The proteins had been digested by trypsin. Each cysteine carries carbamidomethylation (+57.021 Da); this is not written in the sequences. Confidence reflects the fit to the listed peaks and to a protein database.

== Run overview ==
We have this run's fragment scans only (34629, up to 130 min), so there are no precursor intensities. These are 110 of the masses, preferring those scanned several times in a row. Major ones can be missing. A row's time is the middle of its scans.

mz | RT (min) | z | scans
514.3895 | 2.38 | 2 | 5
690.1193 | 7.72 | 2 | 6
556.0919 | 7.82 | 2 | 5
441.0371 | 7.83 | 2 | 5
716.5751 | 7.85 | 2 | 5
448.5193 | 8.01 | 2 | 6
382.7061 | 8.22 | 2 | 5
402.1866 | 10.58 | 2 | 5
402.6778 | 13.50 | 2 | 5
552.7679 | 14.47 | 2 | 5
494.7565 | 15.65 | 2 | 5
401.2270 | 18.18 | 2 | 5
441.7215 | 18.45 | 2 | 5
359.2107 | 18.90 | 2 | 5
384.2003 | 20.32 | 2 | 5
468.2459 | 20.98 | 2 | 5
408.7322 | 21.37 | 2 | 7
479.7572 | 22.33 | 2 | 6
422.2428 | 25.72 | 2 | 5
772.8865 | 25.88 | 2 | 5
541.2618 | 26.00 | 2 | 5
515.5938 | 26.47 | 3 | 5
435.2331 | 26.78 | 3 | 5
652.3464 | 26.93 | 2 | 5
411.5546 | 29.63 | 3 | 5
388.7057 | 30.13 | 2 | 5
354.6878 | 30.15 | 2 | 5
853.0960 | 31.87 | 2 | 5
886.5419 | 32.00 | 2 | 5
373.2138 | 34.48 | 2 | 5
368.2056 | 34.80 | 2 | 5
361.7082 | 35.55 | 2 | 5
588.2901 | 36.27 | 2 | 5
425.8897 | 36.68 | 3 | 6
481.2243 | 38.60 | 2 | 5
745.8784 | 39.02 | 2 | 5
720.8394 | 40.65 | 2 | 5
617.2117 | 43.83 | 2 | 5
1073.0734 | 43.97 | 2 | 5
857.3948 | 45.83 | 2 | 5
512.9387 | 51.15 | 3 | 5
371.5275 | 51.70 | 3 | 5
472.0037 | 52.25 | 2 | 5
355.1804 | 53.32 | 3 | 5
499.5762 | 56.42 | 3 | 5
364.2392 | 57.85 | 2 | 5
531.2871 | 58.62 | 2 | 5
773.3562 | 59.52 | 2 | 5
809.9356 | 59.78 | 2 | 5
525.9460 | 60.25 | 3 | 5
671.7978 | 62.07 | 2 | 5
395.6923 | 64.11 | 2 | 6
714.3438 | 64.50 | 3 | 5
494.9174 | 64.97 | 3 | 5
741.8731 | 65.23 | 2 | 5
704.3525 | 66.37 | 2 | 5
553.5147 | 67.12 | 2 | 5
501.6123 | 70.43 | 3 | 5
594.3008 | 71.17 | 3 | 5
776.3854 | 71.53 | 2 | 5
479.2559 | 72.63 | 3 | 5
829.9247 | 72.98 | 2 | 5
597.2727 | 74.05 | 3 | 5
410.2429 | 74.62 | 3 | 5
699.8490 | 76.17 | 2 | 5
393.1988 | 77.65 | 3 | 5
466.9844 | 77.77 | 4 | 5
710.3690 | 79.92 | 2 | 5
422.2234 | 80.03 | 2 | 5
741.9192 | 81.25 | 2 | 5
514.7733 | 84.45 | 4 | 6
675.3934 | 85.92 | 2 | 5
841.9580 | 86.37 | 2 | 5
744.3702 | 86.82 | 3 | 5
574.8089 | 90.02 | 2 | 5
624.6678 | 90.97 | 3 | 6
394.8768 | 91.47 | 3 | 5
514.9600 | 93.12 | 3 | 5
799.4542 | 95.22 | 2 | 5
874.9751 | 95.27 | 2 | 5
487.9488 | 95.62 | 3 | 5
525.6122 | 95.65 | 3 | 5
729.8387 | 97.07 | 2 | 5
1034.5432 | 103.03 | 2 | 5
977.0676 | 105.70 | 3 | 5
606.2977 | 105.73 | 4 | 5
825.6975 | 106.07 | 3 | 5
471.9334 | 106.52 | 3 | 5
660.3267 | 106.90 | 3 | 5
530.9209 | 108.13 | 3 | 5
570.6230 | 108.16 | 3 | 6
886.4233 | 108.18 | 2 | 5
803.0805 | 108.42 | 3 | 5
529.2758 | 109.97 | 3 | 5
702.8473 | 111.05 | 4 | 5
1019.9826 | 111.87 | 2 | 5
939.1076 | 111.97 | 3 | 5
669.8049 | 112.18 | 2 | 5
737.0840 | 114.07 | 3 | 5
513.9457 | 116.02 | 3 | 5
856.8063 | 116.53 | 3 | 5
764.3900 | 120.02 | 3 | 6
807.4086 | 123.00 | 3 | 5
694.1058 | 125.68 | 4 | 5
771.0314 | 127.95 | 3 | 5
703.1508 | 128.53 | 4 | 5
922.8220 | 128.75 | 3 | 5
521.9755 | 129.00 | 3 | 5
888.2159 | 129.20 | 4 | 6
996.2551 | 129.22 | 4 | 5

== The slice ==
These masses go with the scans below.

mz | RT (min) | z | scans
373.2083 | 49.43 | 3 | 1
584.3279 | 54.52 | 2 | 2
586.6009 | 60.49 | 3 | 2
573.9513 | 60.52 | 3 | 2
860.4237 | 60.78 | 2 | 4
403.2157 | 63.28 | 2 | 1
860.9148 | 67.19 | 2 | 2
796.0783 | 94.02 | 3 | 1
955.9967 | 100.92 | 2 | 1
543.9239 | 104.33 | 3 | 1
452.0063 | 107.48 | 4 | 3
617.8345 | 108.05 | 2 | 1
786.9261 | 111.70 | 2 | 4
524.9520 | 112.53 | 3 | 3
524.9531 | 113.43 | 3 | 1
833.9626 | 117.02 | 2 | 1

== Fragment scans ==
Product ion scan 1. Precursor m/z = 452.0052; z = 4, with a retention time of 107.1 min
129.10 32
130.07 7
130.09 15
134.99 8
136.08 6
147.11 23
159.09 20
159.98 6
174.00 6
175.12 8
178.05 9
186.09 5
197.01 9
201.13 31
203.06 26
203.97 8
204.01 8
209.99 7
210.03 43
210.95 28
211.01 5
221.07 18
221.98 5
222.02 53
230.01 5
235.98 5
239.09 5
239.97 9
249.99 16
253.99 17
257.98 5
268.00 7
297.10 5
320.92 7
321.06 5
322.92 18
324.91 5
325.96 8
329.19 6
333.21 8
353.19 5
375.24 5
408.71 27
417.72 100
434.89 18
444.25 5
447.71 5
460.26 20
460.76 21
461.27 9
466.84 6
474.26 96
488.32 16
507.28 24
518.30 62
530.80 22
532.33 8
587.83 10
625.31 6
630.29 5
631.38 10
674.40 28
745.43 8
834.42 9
Interpretation: RVNHPTEILNIGQSVK [99%]
Fragment annotation: y1-H2O at 129.10 | y1-NH3 at 130.09 | y1 at 147.11 | internal GQ at 186.09 | y3 at 333.21 | b6++ at 353.19 | b7-H2O++ at 408.71 | b7++ at 417.72 | y4-NH3 at 444.25 | y4 at 461.27 | b8++ at 474.26 | b4 at 507.28 | y5 at 518.30 | b9++ at 530.80 | b10++ at 587.83 | y6 at 631.38 | y7 at 745.43 | b7 at 834.42

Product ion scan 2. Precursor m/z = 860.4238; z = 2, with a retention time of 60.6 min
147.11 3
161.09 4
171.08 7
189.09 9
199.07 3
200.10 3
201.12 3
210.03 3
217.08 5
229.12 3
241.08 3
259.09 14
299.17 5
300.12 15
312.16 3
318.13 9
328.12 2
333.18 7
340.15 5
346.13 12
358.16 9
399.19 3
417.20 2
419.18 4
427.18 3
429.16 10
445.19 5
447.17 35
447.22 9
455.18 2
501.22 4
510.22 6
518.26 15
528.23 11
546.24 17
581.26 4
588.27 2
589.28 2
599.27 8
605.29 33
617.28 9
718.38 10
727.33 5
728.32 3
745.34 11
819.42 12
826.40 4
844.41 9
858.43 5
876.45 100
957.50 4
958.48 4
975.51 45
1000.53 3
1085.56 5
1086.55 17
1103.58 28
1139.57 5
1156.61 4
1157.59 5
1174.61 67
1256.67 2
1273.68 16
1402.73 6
Interpretation: TSEEVAQVGTISANGEK [99%]
Fragment annotation: y1 at 147.11 | a2 at 161.09 | b2-H2O at 171.08 | b2 at 189.09 | internal SE-H2O at 199.07 | internal AQ at 200.10 | internal IS at 201.12 | internal SE at 217.08 | internal EV at 229.12 | internal EE-H2O at 241.08 | internal EE at 259.09 | internal VAQ at 299.17 | b3-H2O at 300.12 | b3 at 318.13 | internal SEE-H2O at 328.12 | y3 at 333.18 | internal EEV-H2O at 340.15 | internal SEE at 346.13 | internal EEV at 358.16 | a4 at 419.18 | b4-H2O at 429.16 | internal SEEV at 445.19 | b4 at 447.17 | y4 at 447.22 | y5 at 518.26 | b5-H2O at 528.23 | b5 at 546.24 | y6-NH3 at 588.27 | a6 at 589.28 | b6-H2O at 599.27 | y6 at 605.29 | b6 at 617.28 | y7 at 718.38 | b7-H2O at 727.33 | b7-NH3 at 728.32 | b7 at 745.34 | y8 at 819.42 | b8-H2O at 826.40 | b8 at 844.41 | y9-H2O at 858.43 | y9 at 876.45 | y10-H2O at 957.50 | y10-NH3 at 958.48 | y10 at 975.51 | y11-H2O at 1085.56 | y11-NH3 at 1086.55 | y11 at 1103.58 | y12-H2O at 1156.61 | y12-NH3 at 1157.59 | y12 at 1174.61 | y13 at 1273.68 | y14 at 1402.73

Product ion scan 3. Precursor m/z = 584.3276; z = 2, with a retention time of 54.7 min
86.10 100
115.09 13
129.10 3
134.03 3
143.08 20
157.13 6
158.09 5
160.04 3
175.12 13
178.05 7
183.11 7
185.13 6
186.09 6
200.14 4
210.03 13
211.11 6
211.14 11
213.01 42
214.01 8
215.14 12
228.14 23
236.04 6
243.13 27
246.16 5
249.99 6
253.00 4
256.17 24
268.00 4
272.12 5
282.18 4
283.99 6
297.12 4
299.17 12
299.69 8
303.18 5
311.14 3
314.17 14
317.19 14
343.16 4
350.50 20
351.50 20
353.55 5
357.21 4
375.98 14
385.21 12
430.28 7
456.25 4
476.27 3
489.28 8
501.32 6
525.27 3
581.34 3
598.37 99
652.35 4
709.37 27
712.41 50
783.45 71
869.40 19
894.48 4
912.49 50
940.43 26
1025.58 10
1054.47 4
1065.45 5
Interpretation: AALEANPAIAAR [99%]
Fragment annotation: imm L/I at 86.10 | a2 at 115.09 | b2 at 143.08 | internal AL-CO at 157.13 | y1-NH3 at 158.09 | y1 at 175.12 | internal AL at 185.13 | internal AN at 186.09 | internal LE-CO at 215.14 | internal LE at 243.13 | y2 at 246.16 | b3 at 256.17 | internal PAI at 282.18 | y6++ at 299.69 | internal ALE at 314.17 | y3 at 317.19 | a4 at 357.21 | b4 at 385.21 | y4 at 430.28 | b5 at 456.25 | y5 at 501.32 | y6-NH3 at 581.34 | y6 at 598.37 | y7 at 712.41 | y8 at 783.45 | y9-H2O at 894.48 | y9 at 912.49 | y10 at 1025.58

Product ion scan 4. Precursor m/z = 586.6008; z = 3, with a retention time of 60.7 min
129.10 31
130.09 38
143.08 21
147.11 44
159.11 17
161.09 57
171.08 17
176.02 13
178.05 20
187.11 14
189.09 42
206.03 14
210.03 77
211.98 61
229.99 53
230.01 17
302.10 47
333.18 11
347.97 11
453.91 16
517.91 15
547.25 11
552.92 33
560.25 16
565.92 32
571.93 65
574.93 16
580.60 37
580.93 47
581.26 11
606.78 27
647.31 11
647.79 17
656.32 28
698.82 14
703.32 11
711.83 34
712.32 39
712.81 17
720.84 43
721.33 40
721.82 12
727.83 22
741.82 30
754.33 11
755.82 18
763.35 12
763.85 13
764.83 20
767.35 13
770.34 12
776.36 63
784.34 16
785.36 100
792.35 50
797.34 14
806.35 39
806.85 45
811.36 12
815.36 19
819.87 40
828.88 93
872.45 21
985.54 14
Interpretation: unidentified

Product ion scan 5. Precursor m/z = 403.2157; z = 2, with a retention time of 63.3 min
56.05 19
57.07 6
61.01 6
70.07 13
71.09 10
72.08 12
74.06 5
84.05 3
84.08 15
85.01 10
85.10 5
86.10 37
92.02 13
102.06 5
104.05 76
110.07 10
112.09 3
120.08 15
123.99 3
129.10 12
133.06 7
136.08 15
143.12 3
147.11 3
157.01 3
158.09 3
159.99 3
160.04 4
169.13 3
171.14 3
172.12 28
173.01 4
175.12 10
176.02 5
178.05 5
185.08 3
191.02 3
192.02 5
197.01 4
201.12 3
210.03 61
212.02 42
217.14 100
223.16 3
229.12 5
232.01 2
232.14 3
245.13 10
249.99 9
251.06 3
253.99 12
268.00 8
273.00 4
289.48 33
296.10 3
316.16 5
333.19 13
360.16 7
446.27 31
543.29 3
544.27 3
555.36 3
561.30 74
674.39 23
Interpretation: MLDLTGR [99%]
Fragment annotation: imm T at 74.06 | imm L/I at 86.10 | imm M at 104.05 | imm R-NH3 at 112.09 | y1-NH3 at 158.09 | y1 at 175.12 | internal LD-CO at 201.12 | a2 at 217.14 | internal LD at 229.12 | y2 at 232.14 | b2 at 245.13 | y3-NH3 at 316.16 | y3 at 333.19 | b3 at 360.16 | y4 at 446.27 | y5-H2O at 543.29 | y5-NH3 at 544.27 | y5 at 561.30 | y6 at 674.39

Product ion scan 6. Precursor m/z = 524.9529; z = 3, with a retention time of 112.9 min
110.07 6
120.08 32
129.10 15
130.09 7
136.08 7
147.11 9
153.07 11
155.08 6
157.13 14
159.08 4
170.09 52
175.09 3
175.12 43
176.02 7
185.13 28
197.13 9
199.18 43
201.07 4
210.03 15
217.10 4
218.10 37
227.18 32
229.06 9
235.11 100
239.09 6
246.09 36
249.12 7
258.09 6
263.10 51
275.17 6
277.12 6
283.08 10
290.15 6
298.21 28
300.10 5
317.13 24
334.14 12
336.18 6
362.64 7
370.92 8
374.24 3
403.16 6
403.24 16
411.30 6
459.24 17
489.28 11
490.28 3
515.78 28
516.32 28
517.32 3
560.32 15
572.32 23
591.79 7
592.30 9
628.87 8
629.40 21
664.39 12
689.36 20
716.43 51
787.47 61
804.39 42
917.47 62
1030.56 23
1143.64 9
Interpretation: NMAILILDEAGKER [99%]
Fragment annotation: y1 at 175.12 | a2 at 218.10 | b2-NH3 at 229.06 | b2 at 246.09 | internal AIL at 298.21 | b3-NH3 at 300.10 | b3 at 317.13 | y6-H2O++ at 336.18 | internal AILI at 411.30 | y8++ at 459.24 | y4 at 489.28 | y9++ at 515.78 | y5 at 560.32 | y10++ at 572.32 | y11++ at 628.87 | y12++ at 664.39 | y6 at 689.36 | y7 at 804.39 | y8 at 917.47 | y9 at 1030.56 | y10 at 1143.64

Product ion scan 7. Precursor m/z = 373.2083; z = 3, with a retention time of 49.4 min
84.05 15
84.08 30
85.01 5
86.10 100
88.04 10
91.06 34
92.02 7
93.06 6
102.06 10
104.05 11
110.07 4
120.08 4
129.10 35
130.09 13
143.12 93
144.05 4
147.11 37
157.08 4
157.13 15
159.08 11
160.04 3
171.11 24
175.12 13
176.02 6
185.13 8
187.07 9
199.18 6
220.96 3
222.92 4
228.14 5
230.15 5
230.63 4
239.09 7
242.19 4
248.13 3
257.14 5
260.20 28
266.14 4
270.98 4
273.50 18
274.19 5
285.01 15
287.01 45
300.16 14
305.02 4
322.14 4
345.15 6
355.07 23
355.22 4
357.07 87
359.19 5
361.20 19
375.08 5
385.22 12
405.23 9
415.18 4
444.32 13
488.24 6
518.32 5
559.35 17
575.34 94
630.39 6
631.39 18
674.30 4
Interpretation: TKEEADALIK [50%]; else TKEEADAIIK [50%]
I/L variants: identical fragment masses.
Fragment annotation for the leading candidate: imm E-H2O at 84.05 | imm K-NH3 at 84.08 | imm L/I at 86.10 | imm D at 88.04 | imm E at 102.06 | y1-H2O at 129.10 | y1-NH3 at 130.09 | y1 at 147.11 | b2 at 230.15 | y2-H2O at 242.19 | y2 at 260.20 | internal DAL at 300.16 | b3 at 359.19 | y4 at 444.32 | b4 at 488.24 | y5 at 559.35 | y6 at 630.39 | b6 at 674.30

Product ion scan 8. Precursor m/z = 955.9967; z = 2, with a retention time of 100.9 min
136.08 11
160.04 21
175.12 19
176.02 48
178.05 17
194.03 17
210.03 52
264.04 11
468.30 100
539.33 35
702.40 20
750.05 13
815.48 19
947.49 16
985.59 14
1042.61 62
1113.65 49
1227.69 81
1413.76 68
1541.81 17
Interpretation: GPNTQWNAGGLLYAPPVR [99%]
Fragment annotation: imm Y at 136.08 | y1 at 175.12 | y4 at 468.30 | y5 at 539.33 | y6 at 702.40 | y7 at 815.48 | parent-NH3++ at 947.49 | y9 at 985.59 | y10 at 1042.61 | y11 at 1113.65 | y12 at 1227.69 | y13 at 1413.76 | y14 at 1541.81

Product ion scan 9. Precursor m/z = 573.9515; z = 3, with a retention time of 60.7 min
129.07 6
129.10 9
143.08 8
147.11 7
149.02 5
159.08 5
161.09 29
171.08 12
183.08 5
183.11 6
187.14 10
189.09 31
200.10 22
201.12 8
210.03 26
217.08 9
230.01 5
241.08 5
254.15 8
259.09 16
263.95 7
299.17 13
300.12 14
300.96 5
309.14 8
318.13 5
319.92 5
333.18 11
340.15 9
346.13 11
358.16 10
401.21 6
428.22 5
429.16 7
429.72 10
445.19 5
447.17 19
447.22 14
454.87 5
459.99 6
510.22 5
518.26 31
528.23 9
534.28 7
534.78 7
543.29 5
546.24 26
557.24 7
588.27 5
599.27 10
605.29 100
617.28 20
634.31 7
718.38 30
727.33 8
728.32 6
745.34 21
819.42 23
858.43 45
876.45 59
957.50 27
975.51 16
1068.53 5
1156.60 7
Same neutral mass as scan 2, in a different charge state and at about the same time. Recurring here: that scan's y3, y4, y5, y6, y7, y8, y9 and y10.
Interpretation: TSEEVAQVGTISANGEK [99%]
Fragment annotation: y1-H2O at 129.10 | y1 at 147.11 | internal GT at 159.08 | a2 at 161.09 | b2-H2O at 171.08 | internal IS-H2O at 183.11 | b2 at 189.09 | internal AQ at 200.10 | internal IS at 201.12 | internal SE at 217.08 | internal EE-H2O at 241.08 | internal EE at 259.09 | internal VAQ at 299.17 | b3-H2O at 300.12 | b3 at 318.13 | y3 at 333.18 | internal EEV-H2O at 340.15 | internal SEE at 346.13 | internal EEV at 358.16 | y8-H2O++ at 401.21 | y9-H2O++ at 429.72 | internal SEEV at 445.19 | b4 at 447.17 | y4 at 447.22 | y5 at 518.26 | b5-H2O at 528.23 | y11-H2O++ at 543.29 | b5 at 546.24 | y6-NH3 at 588.27 | b6-H2O at 599.27 | y6 at 605.29 | b6 at 617.28 | y7 at 718.38 | b7-H2O at 727.33 | b7 at 745.34 | y8 at 819.42 | y9-H2O at 858.43 | y9 at 876.45 | y10-H2O at 957.50 | y10 at 975.51 | y12-H2O at 1156.60

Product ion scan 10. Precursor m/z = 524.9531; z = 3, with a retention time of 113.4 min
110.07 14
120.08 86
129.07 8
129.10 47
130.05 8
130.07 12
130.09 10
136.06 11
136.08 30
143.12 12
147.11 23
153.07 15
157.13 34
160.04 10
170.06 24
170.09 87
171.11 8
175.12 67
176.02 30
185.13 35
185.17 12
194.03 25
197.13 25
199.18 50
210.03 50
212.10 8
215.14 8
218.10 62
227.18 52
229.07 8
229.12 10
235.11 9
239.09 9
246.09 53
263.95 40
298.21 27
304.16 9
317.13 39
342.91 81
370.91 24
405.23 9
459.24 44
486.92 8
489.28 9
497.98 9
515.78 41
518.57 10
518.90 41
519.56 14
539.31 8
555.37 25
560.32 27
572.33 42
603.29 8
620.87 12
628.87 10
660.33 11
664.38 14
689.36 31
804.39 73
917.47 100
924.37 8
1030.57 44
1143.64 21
Same precursor as scan 6. Recurring here: scan 6's y8, y8++, y9, y9++, y10, y10++, y11++ and y12++.
Interpretation: NMAILILDEAGKER [99%]
Fragment annotation: y1 at 175.12 | a2 at 218.10 | b2-NH3 at 229.07 | b2 at 246.09 | internal AIL at 298.21 | y2 at 304.16 | b3 at 317.13 | y8++ at 459.24 | y4 at 489.28 | y9++ at 515.78 | y5 at 560.32 | y10++ at 572.33 | y11++ at 628.87 | y12++ at 664.38 | y6 at 689.36 | y7 at 804.39 | y8 at 917.47 | y9 at 1030.57 | y10 at 1143.64

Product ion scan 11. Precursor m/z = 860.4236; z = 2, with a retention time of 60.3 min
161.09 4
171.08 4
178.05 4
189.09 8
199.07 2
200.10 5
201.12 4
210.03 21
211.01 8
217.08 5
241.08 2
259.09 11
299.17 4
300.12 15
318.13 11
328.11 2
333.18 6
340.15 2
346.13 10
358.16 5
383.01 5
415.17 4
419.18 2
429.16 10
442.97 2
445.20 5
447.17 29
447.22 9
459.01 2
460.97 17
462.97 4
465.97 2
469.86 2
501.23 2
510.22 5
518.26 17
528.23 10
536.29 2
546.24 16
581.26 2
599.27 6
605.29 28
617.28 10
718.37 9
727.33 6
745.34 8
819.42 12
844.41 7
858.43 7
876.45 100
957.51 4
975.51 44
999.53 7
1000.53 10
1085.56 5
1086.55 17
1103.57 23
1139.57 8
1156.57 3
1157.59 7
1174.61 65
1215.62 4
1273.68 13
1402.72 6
Same neutral mass as scan 9, in a different charge state and at about the same time. Shared peaks include that scan's y3, y4, y5, y6, y7, y8, y9 and y10.
Interpretation: TSEEVAQVGTISANGEK [99%]
Fragment annotation: a2 at 161.09 | b2-H2O at 171.08 | b2 at 189.09 | internal SE-H2O at 199.07 | internal AQ at 200.10 | internal IS at 201.12 | internal SE at 217.08 | internal EE-H2O at 241.08 | internal EE at 259.09 | internal VAQ at 299.17 | b3-H2O at 300.12 | b3 at 318.13 | internal SEE-H2O at 328.11 | y3 at 333.18 | internal EEV-H2O at 340.15 | internal SEE at 346.13 | internal EEV at 358.16 | a4 at 419.18 | b4-H2O at 429.16 | internal SEEV at 445.20 | b4 at 447.17 | y4 at 447.22 | y5-NH3 at 501.23 | y5 at 518.26 | b5-H2O at 528.23 | b5 at 546.24 | b6-H2O at 599.27 | y6 at 605.29 | b6 at 617.28 | y7 at 718.37 | b7-H2O at 727.33 | b7 at 745.34 | y8 at 819.42 | b8 at 844.41 | y9-H2O at 858.43 | y9 at 876.45 | y10-H2O at 957.51 | y10 at 975.51 | y11-H2O at 1085.56 | y11-NH3 at 1086.55 | y11 at 1103.57 | y12-NH3 at 1157.59 | y12 at 1174.61 | y13 at 1273.68 | y14 at 1402.72

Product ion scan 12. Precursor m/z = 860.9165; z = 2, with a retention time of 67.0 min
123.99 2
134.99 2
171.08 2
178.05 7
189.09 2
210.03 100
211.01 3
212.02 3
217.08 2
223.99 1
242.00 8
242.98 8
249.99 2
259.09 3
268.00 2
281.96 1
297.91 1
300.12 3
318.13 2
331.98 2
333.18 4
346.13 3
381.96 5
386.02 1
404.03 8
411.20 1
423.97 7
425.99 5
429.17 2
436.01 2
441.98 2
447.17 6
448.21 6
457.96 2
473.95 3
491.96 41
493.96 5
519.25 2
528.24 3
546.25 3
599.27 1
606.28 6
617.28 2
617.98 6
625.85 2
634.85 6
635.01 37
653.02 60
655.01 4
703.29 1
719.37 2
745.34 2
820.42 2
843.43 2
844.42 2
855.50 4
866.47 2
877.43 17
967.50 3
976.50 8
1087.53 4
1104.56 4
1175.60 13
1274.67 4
Compared with scan 2, the neutral mass is about 0.99 Da heavier. Recurring here: that scan's b2, b3, b4, b5, b6, b7, b8 and y3. Moved by the same mass: scan 2's y4 to 448.21, y5 to 519.25, y6 to 606.28, y7 to 719.37, y8 to 820.42.
Interpretation: TSEEVAQVGTISAN(deam)GEK [99%]
Fragment annotation: b2-H2O at 171.08 | b2 at 189.09 | b3-H2O at 300.12 | b3 at 318.13 | y3 at 333.18 | internal SEE at 346.13 | b4-H2O at 429.17 | b4 at 447.17 | y4 at 448.21 | y5 at 519.25 | b5-H2O at 528.24 | b5 at 546.25 | b6-H2O at 599.27 | y6 at 606.28 | b6 at 617.28 | y7 at 719.37 | b7 at 745.34 | y8 at 820.42 | b8 at 844.42 | y9 at 877.43 | y10 at 976.50 | y11-NH3 at 1087.53 | y11 at 1104.56 | y12 at 1175.60 | y13 at 1274.67

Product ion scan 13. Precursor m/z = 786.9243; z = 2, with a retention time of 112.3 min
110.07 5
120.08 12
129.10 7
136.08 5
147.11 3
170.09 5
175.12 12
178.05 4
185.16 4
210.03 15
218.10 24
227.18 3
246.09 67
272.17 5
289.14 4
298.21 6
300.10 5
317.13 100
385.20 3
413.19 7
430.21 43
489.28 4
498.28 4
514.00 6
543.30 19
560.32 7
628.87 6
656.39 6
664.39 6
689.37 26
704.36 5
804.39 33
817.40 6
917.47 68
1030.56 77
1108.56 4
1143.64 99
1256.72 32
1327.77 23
The same neutral mass as scan 6, at another charge. The peaks in common include scan 6's y5, y6, y7, y8, y9, y10, y11++ and y12++.
Interpretation: NMAILILDEAGKER [99%]
Fragment annotation: y1 at 175.12 | a2 at 218.10 | internal IL at 227.18 | b2 at 246.09 | a3 at 289.14 | internal AIL at 298.21 | b3-NH3 at 300.10 | b3 at 317.13 | b4-NH3 at 413.19 | b4 at 430.21 | y4 at 489.28 | b5 at 543.30 | y5 at 560.32 | y11++ at 628.87 | b6 at 656.39 | y12++ at 664.39 | y6 at 689.37 | y7 at 804.39 | y8 at 917.47 | y9 at 1030.56 | y10 at 1143.64 | y11 at 1256.72 | y12 at 1327.77

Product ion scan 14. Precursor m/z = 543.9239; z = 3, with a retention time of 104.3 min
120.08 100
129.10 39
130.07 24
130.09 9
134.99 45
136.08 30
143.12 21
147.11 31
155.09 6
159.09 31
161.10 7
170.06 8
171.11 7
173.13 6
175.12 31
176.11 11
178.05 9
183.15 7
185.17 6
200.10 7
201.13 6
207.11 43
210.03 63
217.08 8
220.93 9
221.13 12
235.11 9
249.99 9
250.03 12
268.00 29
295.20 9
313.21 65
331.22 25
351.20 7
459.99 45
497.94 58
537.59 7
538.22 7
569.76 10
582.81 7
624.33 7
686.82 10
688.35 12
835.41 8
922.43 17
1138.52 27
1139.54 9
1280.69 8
Interpretation: SGISFSESFAEHGFK [95%]
Fragment annotation: imm F at 120.08 | y1-H2O at 129.10 | y1-NH3 at 130.09 | y1 at 147.11 | y3++ at 176.11 | y3 at 351.20 | y10++ at 569.76 | y12++ at 686.82 | y6 at 688.35 | y7 at 835.41 | y8 at 922.43 | y10 at 1138.52

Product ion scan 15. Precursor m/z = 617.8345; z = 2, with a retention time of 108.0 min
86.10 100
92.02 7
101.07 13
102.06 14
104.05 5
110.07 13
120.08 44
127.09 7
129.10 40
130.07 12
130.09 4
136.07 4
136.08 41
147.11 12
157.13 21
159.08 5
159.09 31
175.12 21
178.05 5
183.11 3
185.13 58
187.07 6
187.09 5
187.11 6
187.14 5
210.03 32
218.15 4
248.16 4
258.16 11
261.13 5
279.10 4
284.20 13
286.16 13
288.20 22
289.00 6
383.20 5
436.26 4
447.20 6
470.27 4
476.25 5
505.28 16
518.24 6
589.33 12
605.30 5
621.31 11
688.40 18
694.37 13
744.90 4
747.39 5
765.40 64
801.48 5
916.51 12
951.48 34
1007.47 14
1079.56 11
Interpretation: LAVWPYWATK [99%]
Fragment annotation: imm L/I at 86.10 | y1-H2O at 129.10 | y1-NH3 at 130.09 | imm Y at 136.08 | y1 at 147.11 | a2 at 157.13 | imm W at 159.09 | b2 at 185.13 | y2 at 248.16 | internal VW-CO at 258.16 | internal PY at 261.13 | b3 at 284.20 | internal VW at 286.16 | y6++ at 383.20 | internal WPY at 447.20 | b4 at 470.27 | y7++ at 476.25 | y4 at 505.28 | internal PYWA at 518.24 | y6-H2O at 747.39 | y6 at 765.40 | y7 at 951.48

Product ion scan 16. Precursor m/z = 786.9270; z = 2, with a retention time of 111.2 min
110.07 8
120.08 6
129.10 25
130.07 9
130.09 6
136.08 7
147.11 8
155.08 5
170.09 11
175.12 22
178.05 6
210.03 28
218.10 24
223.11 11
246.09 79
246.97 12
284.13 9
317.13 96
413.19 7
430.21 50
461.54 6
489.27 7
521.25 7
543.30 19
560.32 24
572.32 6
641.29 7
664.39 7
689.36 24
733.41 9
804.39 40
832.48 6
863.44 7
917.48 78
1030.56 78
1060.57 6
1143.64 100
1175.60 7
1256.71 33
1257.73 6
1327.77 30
The same neutral mass as scan 10, in a different charge state, but 2 min earlier. Recurring here: scan 10's y5, y6, y7, y8, y9, y10, y10++ and y12++.
Interpretation: NMAILILDEAGKER [99%]
Fragment annotation: y1 at 175.12 | a2 at 218.10 | b2 at 246.09 | b3 at 317.13 | b4-NH3 at 413.19 | b4 at 430.21 | b5 at 543.30 | y5 at 560.32 | y10++ at 572.32 | y12++ at 664.39 | y6 at 689.36 | y7 at 804.39 | y8 at 917.48 | y9 at 1030.56 | y10 at 1143.64 | y11 at 1256.71 | y12 at 1327.77

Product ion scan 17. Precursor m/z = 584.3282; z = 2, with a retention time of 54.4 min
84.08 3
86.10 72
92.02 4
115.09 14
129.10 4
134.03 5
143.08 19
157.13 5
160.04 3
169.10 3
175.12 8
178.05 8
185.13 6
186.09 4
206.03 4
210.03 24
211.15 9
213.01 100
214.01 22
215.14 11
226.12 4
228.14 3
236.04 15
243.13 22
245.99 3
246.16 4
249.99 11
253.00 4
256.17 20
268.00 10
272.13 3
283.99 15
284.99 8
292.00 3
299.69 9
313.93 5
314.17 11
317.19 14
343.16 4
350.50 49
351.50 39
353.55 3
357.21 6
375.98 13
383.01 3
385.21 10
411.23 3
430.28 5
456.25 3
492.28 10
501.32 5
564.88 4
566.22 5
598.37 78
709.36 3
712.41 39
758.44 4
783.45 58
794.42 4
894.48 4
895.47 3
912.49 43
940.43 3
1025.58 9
The same precursor as scan 3 and at about the same time. The peaks in common include scan 3's y4, y5, y6, y6++, y7, y8, y9 and y10.
Interpretation: AALEANPAIAAR [99%]
Fragment annotation: imm L/I at 86.10 | a2 at 115.09 | b2 at 143.08 | internal AL-CO at 157.13 | internal PA at 169.10 | y1 at 175.12 | internal AL at 185.13 | internal AN at 186.09 | internal LE-CO at 215.14 | internal LE at 243.13 | y2 at 246.16 | b3 at 256.17 | y6++ at 299.69 | internal ALE at 314.17 | y3 at 317.19 | a4 at 357.21 | b4 at 385.21 | y4 at 430.28 | b5 at 456.25 | y5 at 501.32 | y6 at 598.37 | y7 at 712.41 | y8 at 783.45 | y9-H2O at 894.48 | y9-NH3 at 895.47 | y9 at 912.49 | y10 at 1025.58

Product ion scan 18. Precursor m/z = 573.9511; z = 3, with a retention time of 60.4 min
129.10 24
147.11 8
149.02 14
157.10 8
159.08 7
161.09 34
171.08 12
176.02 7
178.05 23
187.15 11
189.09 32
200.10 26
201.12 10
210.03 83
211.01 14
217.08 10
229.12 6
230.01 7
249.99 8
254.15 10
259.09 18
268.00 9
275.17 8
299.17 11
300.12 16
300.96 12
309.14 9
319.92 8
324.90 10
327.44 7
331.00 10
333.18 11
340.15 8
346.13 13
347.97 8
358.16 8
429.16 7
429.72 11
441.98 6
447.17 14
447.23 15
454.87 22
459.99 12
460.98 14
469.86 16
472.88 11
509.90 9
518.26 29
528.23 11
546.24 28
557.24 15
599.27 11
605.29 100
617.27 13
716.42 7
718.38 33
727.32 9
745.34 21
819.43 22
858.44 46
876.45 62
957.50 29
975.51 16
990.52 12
Same neutral mass as scan 11, at another charge and at about the same time. The peaks in common include scan 11's y3, y4, y5, y6, y7, y8, y9 and y10.
Interpretation: TSEEVAQVGTISANGEK [99%]
Fragment annotation: y1-H2O at 129.10 | y1 at 147.11 | internal VG at 157.10 | internal GT at 159.08 | a2 at 161.09 | b2-H2O at 171.08 | b2 at 189.09 | internal AQ at 200.10 | internal IS at 201.12 | internal SE at 217.08 | internal EV at 229.12 | internal EE at 259.09 | internal VAQ at 299.17 | b3-H2O at 300.12 | y3 at 333.18 | internal EEV-H2O at 340.15 | internal SEE at 346.13 | internal EEV at 358.16 | b4-H2O at 429.16 | y9-H2O++ at 429.72 | b4 at 447.17 | y4 at 447.23 | y5 at 518.26 | b5-H2O at 528.23 | b5 at 546.24 | b6-H2O at 599.27 | y6 at 605.29 | y7 at 718.38 | b7-H2O at 727.32 | b7 at 745.34 | y8 at 819.43 | y9-H2O at 858.44 | y9 at 876.45 | y10-H2O at 957.50 | y10 at 975.51

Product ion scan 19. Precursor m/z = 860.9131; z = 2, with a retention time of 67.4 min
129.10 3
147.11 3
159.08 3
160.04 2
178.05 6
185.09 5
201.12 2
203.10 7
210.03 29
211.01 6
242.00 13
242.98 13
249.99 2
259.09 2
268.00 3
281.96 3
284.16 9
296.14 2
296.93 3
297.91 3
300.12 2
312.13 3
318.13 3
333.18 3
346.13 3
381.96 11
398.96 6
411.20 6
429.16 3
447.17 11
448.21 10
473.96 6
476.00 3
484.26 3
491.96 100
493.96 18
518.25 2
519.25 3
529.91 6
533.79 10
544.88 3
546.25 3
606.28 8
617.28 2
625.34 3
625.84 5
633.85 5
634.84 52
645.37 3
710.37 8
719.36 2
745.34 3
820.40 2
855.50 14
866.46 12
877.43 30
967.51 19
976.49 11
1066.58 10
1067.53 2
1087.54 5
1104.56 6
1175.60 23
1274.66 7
The same precursor as scan 12 and at about the same time. The peaks in common include scan 12's y6, y7, y8, y9, y10, y11, y12 and y13.
Interpretation: TSEEVAQVGTISAN(deam)GEK [99%]
Fragment annotation: y1-H2O at 129.10 | y1 at 147.11 | b3-H2O at 300.12 | b3 at 318.13 | y3 at 333.18 | internal SEE at 346.13 | b4-H2O at 429.16 | b4 at 447.17 | y4 at 448.21 | a5 at 518.25 | y5 at 519.25 | b5 at 546.25 | y6 at 606.28 | b6 at 617.28 | y7 at 719.36 | b7 at 745.34 | y8 at 820.40 | y9 at 877.43 | y10 at 976.49 | y11-NH3 at 1087.54 | y11 at 1104.56 | y12 at 1175.60 | y13 at 1274.66

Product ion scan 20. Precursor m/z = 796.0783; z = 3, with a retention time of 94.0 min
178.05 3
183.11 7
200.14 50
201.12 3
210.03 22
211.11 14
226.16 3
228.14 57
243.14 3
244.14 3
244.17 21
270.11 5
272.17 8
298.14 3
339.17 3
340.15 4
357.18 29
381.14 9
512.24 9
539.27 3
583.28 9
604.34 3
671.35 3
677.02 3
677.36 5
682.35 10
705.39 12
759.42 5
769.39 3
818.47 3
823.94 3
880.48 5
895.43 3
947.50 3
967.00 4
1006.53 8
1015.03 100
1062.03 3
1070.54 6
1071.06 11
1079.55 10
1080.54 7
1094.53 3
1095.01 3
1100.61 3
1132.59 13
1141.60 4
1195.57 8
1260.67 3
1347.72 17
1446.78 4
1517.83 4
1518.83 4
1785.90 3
Interpretation: NLEPGDLEAVSKNAELTTTSAPK via the M+1 peak [99%]
Fragment annotation: a2 at 200.14 | b2-NH3 at 211.11 | y2-H2O at 226.16 | b2 at 228.14 | y5-H2O++ at 243.14 | y2 at 244.17 | internal PGD at 270.11 | b3-H2O at 339.17 | b3-NH3 at 340.15 | b3 at 357.18 | internal PGDLE at 512.24 | internal PGDLEA at 583.28 | y6 at 604.34 | y20+++ at 677.02 | y20+++ iso1 at 677.36 | y7 at 705.39 | y15++ at 759.42 | y8 at 818.47 | y16++ at 823.94 | y17++ at 880.48 | y9 at 947.50 | y20-NH3++ at 1006.53 | y20++ at 1015.03 | y21-H2O++ at 1070.54 | y21-NH3++ at 1071.06 | y21++ at 1079.55 | y11 at 1132.59 | y12 at 1260.67 | y13 at 1347.72 | y14 at 1446.78 | y15 at 1517.83 | y15 iso1 at 1518.83

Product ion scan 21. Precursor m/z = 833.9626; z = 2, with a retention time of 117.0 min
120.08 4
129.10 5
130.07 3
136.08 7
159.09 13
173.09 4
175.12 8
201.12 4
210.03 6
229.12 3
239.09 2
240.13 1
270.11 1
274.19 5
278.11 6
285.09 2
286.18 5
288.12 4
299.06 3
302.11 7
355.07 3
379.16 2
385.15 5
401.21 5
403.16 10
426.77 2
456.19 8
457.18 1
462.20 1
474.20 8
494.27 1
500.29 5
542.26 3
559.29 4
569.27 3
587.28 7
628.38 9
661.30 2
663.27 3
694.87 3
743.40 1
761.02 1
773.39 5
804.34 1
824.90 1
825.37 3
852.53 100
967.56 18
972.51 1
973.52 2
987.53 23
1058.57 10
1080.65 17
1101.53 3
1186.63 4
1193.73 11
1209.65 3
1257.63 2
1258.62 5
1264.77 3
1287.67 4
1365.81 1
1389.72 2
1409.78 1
Interpretation: WDTAIIDPPIVISAR [70%]; else WDTAIIDPPLVISAR [30%]
I/L variants: identical fragment masses.
Fragment annotation for the leading candidate: imm W at 159.09 | internal TA at 173.09 | y1 at 175.12 | internal IS at 201.12 | internal ID at 229.12 | internal DTA-H2O at 270.11 | internal TAI at 286.18 | internal DTA at 288.12 | b2 at 302.11 | b3-H2O at 385.15 | internal DTAI at 401.21 | b3 at 403.16 | y8++ at 426.77 | b4-H2O at 456.19 | b4 at 474.20 | a5 at 559.29 | b5-H2O at 569.27 | b5 at 587.28 | y8 at 852.53 | y9 at 967.56 | y10 at 1080.65 | y11 at 1193.73 | y12 at 1264.77 | y13 at 1365.81

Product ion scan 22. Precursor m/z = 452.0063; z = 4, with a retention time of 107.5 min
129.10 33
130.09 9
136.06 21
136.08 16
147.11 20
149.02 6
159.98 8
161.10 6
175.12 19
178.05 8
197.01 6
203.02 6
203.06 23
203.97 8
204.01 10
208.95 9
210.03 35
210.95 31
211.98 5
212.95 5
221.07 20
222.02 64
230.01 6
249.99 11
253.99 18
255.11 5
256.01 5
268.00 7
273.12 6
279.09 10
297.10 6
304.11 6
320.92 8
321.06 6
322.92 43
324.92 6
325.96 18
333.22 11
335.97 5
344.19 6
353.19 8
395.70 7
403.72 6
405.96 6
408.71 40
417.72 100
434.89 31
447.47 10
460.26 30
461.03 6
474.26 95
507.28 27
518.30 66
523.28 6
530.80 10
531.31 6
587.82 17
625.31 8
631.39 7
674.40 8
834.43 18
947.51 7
The same precursor as scan 1 and at about the same time. The peaks in common include that scan's b7++, b8++, b9++, b10++, y1, y3, y5 and y6.
Interpretation: RVNHPTEILNIGQSVK [99%]
Fragment annotation: y1-H2O at 129.10 | y1-NH3 at 130.09 | y1 at 147.11 | internal GQS-H2O at 255.11 | internal GQS at 273.12 | y3 at 333.22 | b6-H2O++ at 344.19 | b6++ at 353.19 | b7-H2O++ at 408.71 | b7++ at 417.72 | b8++ at 474.26 | b4 at 507.28 | y5 at 518.30 | b9++ at 530.80 | b10++ at 587.82 | y6 at 631.39 | b7 at 834.43 | b8 at 947.51

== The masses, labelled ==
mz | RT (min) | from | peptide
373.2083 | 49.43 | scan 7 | TKEEADALIK (I or L uncertain)
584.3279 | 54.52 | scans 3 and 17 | AALEANPAIAAR
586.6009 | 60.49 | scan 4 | unassigned
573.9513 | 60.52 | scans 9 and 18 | TSEEVAQVGTISANGEK
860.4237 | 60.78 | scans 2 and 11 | TSEEVAQVGTISANGEK
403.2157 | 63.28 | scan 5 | MLDLTGR
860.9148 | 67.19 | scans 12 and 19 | TSEEVAQVGTISAN(deam)GEK
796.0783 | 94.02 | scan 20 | NLEPGDLEAVSKNAELTTTSAPK via the M+1 peak
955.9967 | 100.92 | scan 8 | GPNTQWNAGGLLYAPPVR
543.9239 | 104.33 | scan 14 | SGISFSESFAEHGFK
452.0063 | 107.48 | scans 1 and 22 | RVNHPTEILNIGQSVK
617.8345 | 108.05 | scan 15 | LAVWPYWATK
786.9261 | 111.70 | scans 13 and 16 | NMAILILDEAGKER
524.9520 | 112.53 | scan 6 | NMAILILDEAGKER
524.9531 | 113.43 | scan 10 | NMAILILDEAGKER
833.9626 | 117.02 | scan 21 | WDTAIIDPPIVISAR (I or L uncertain)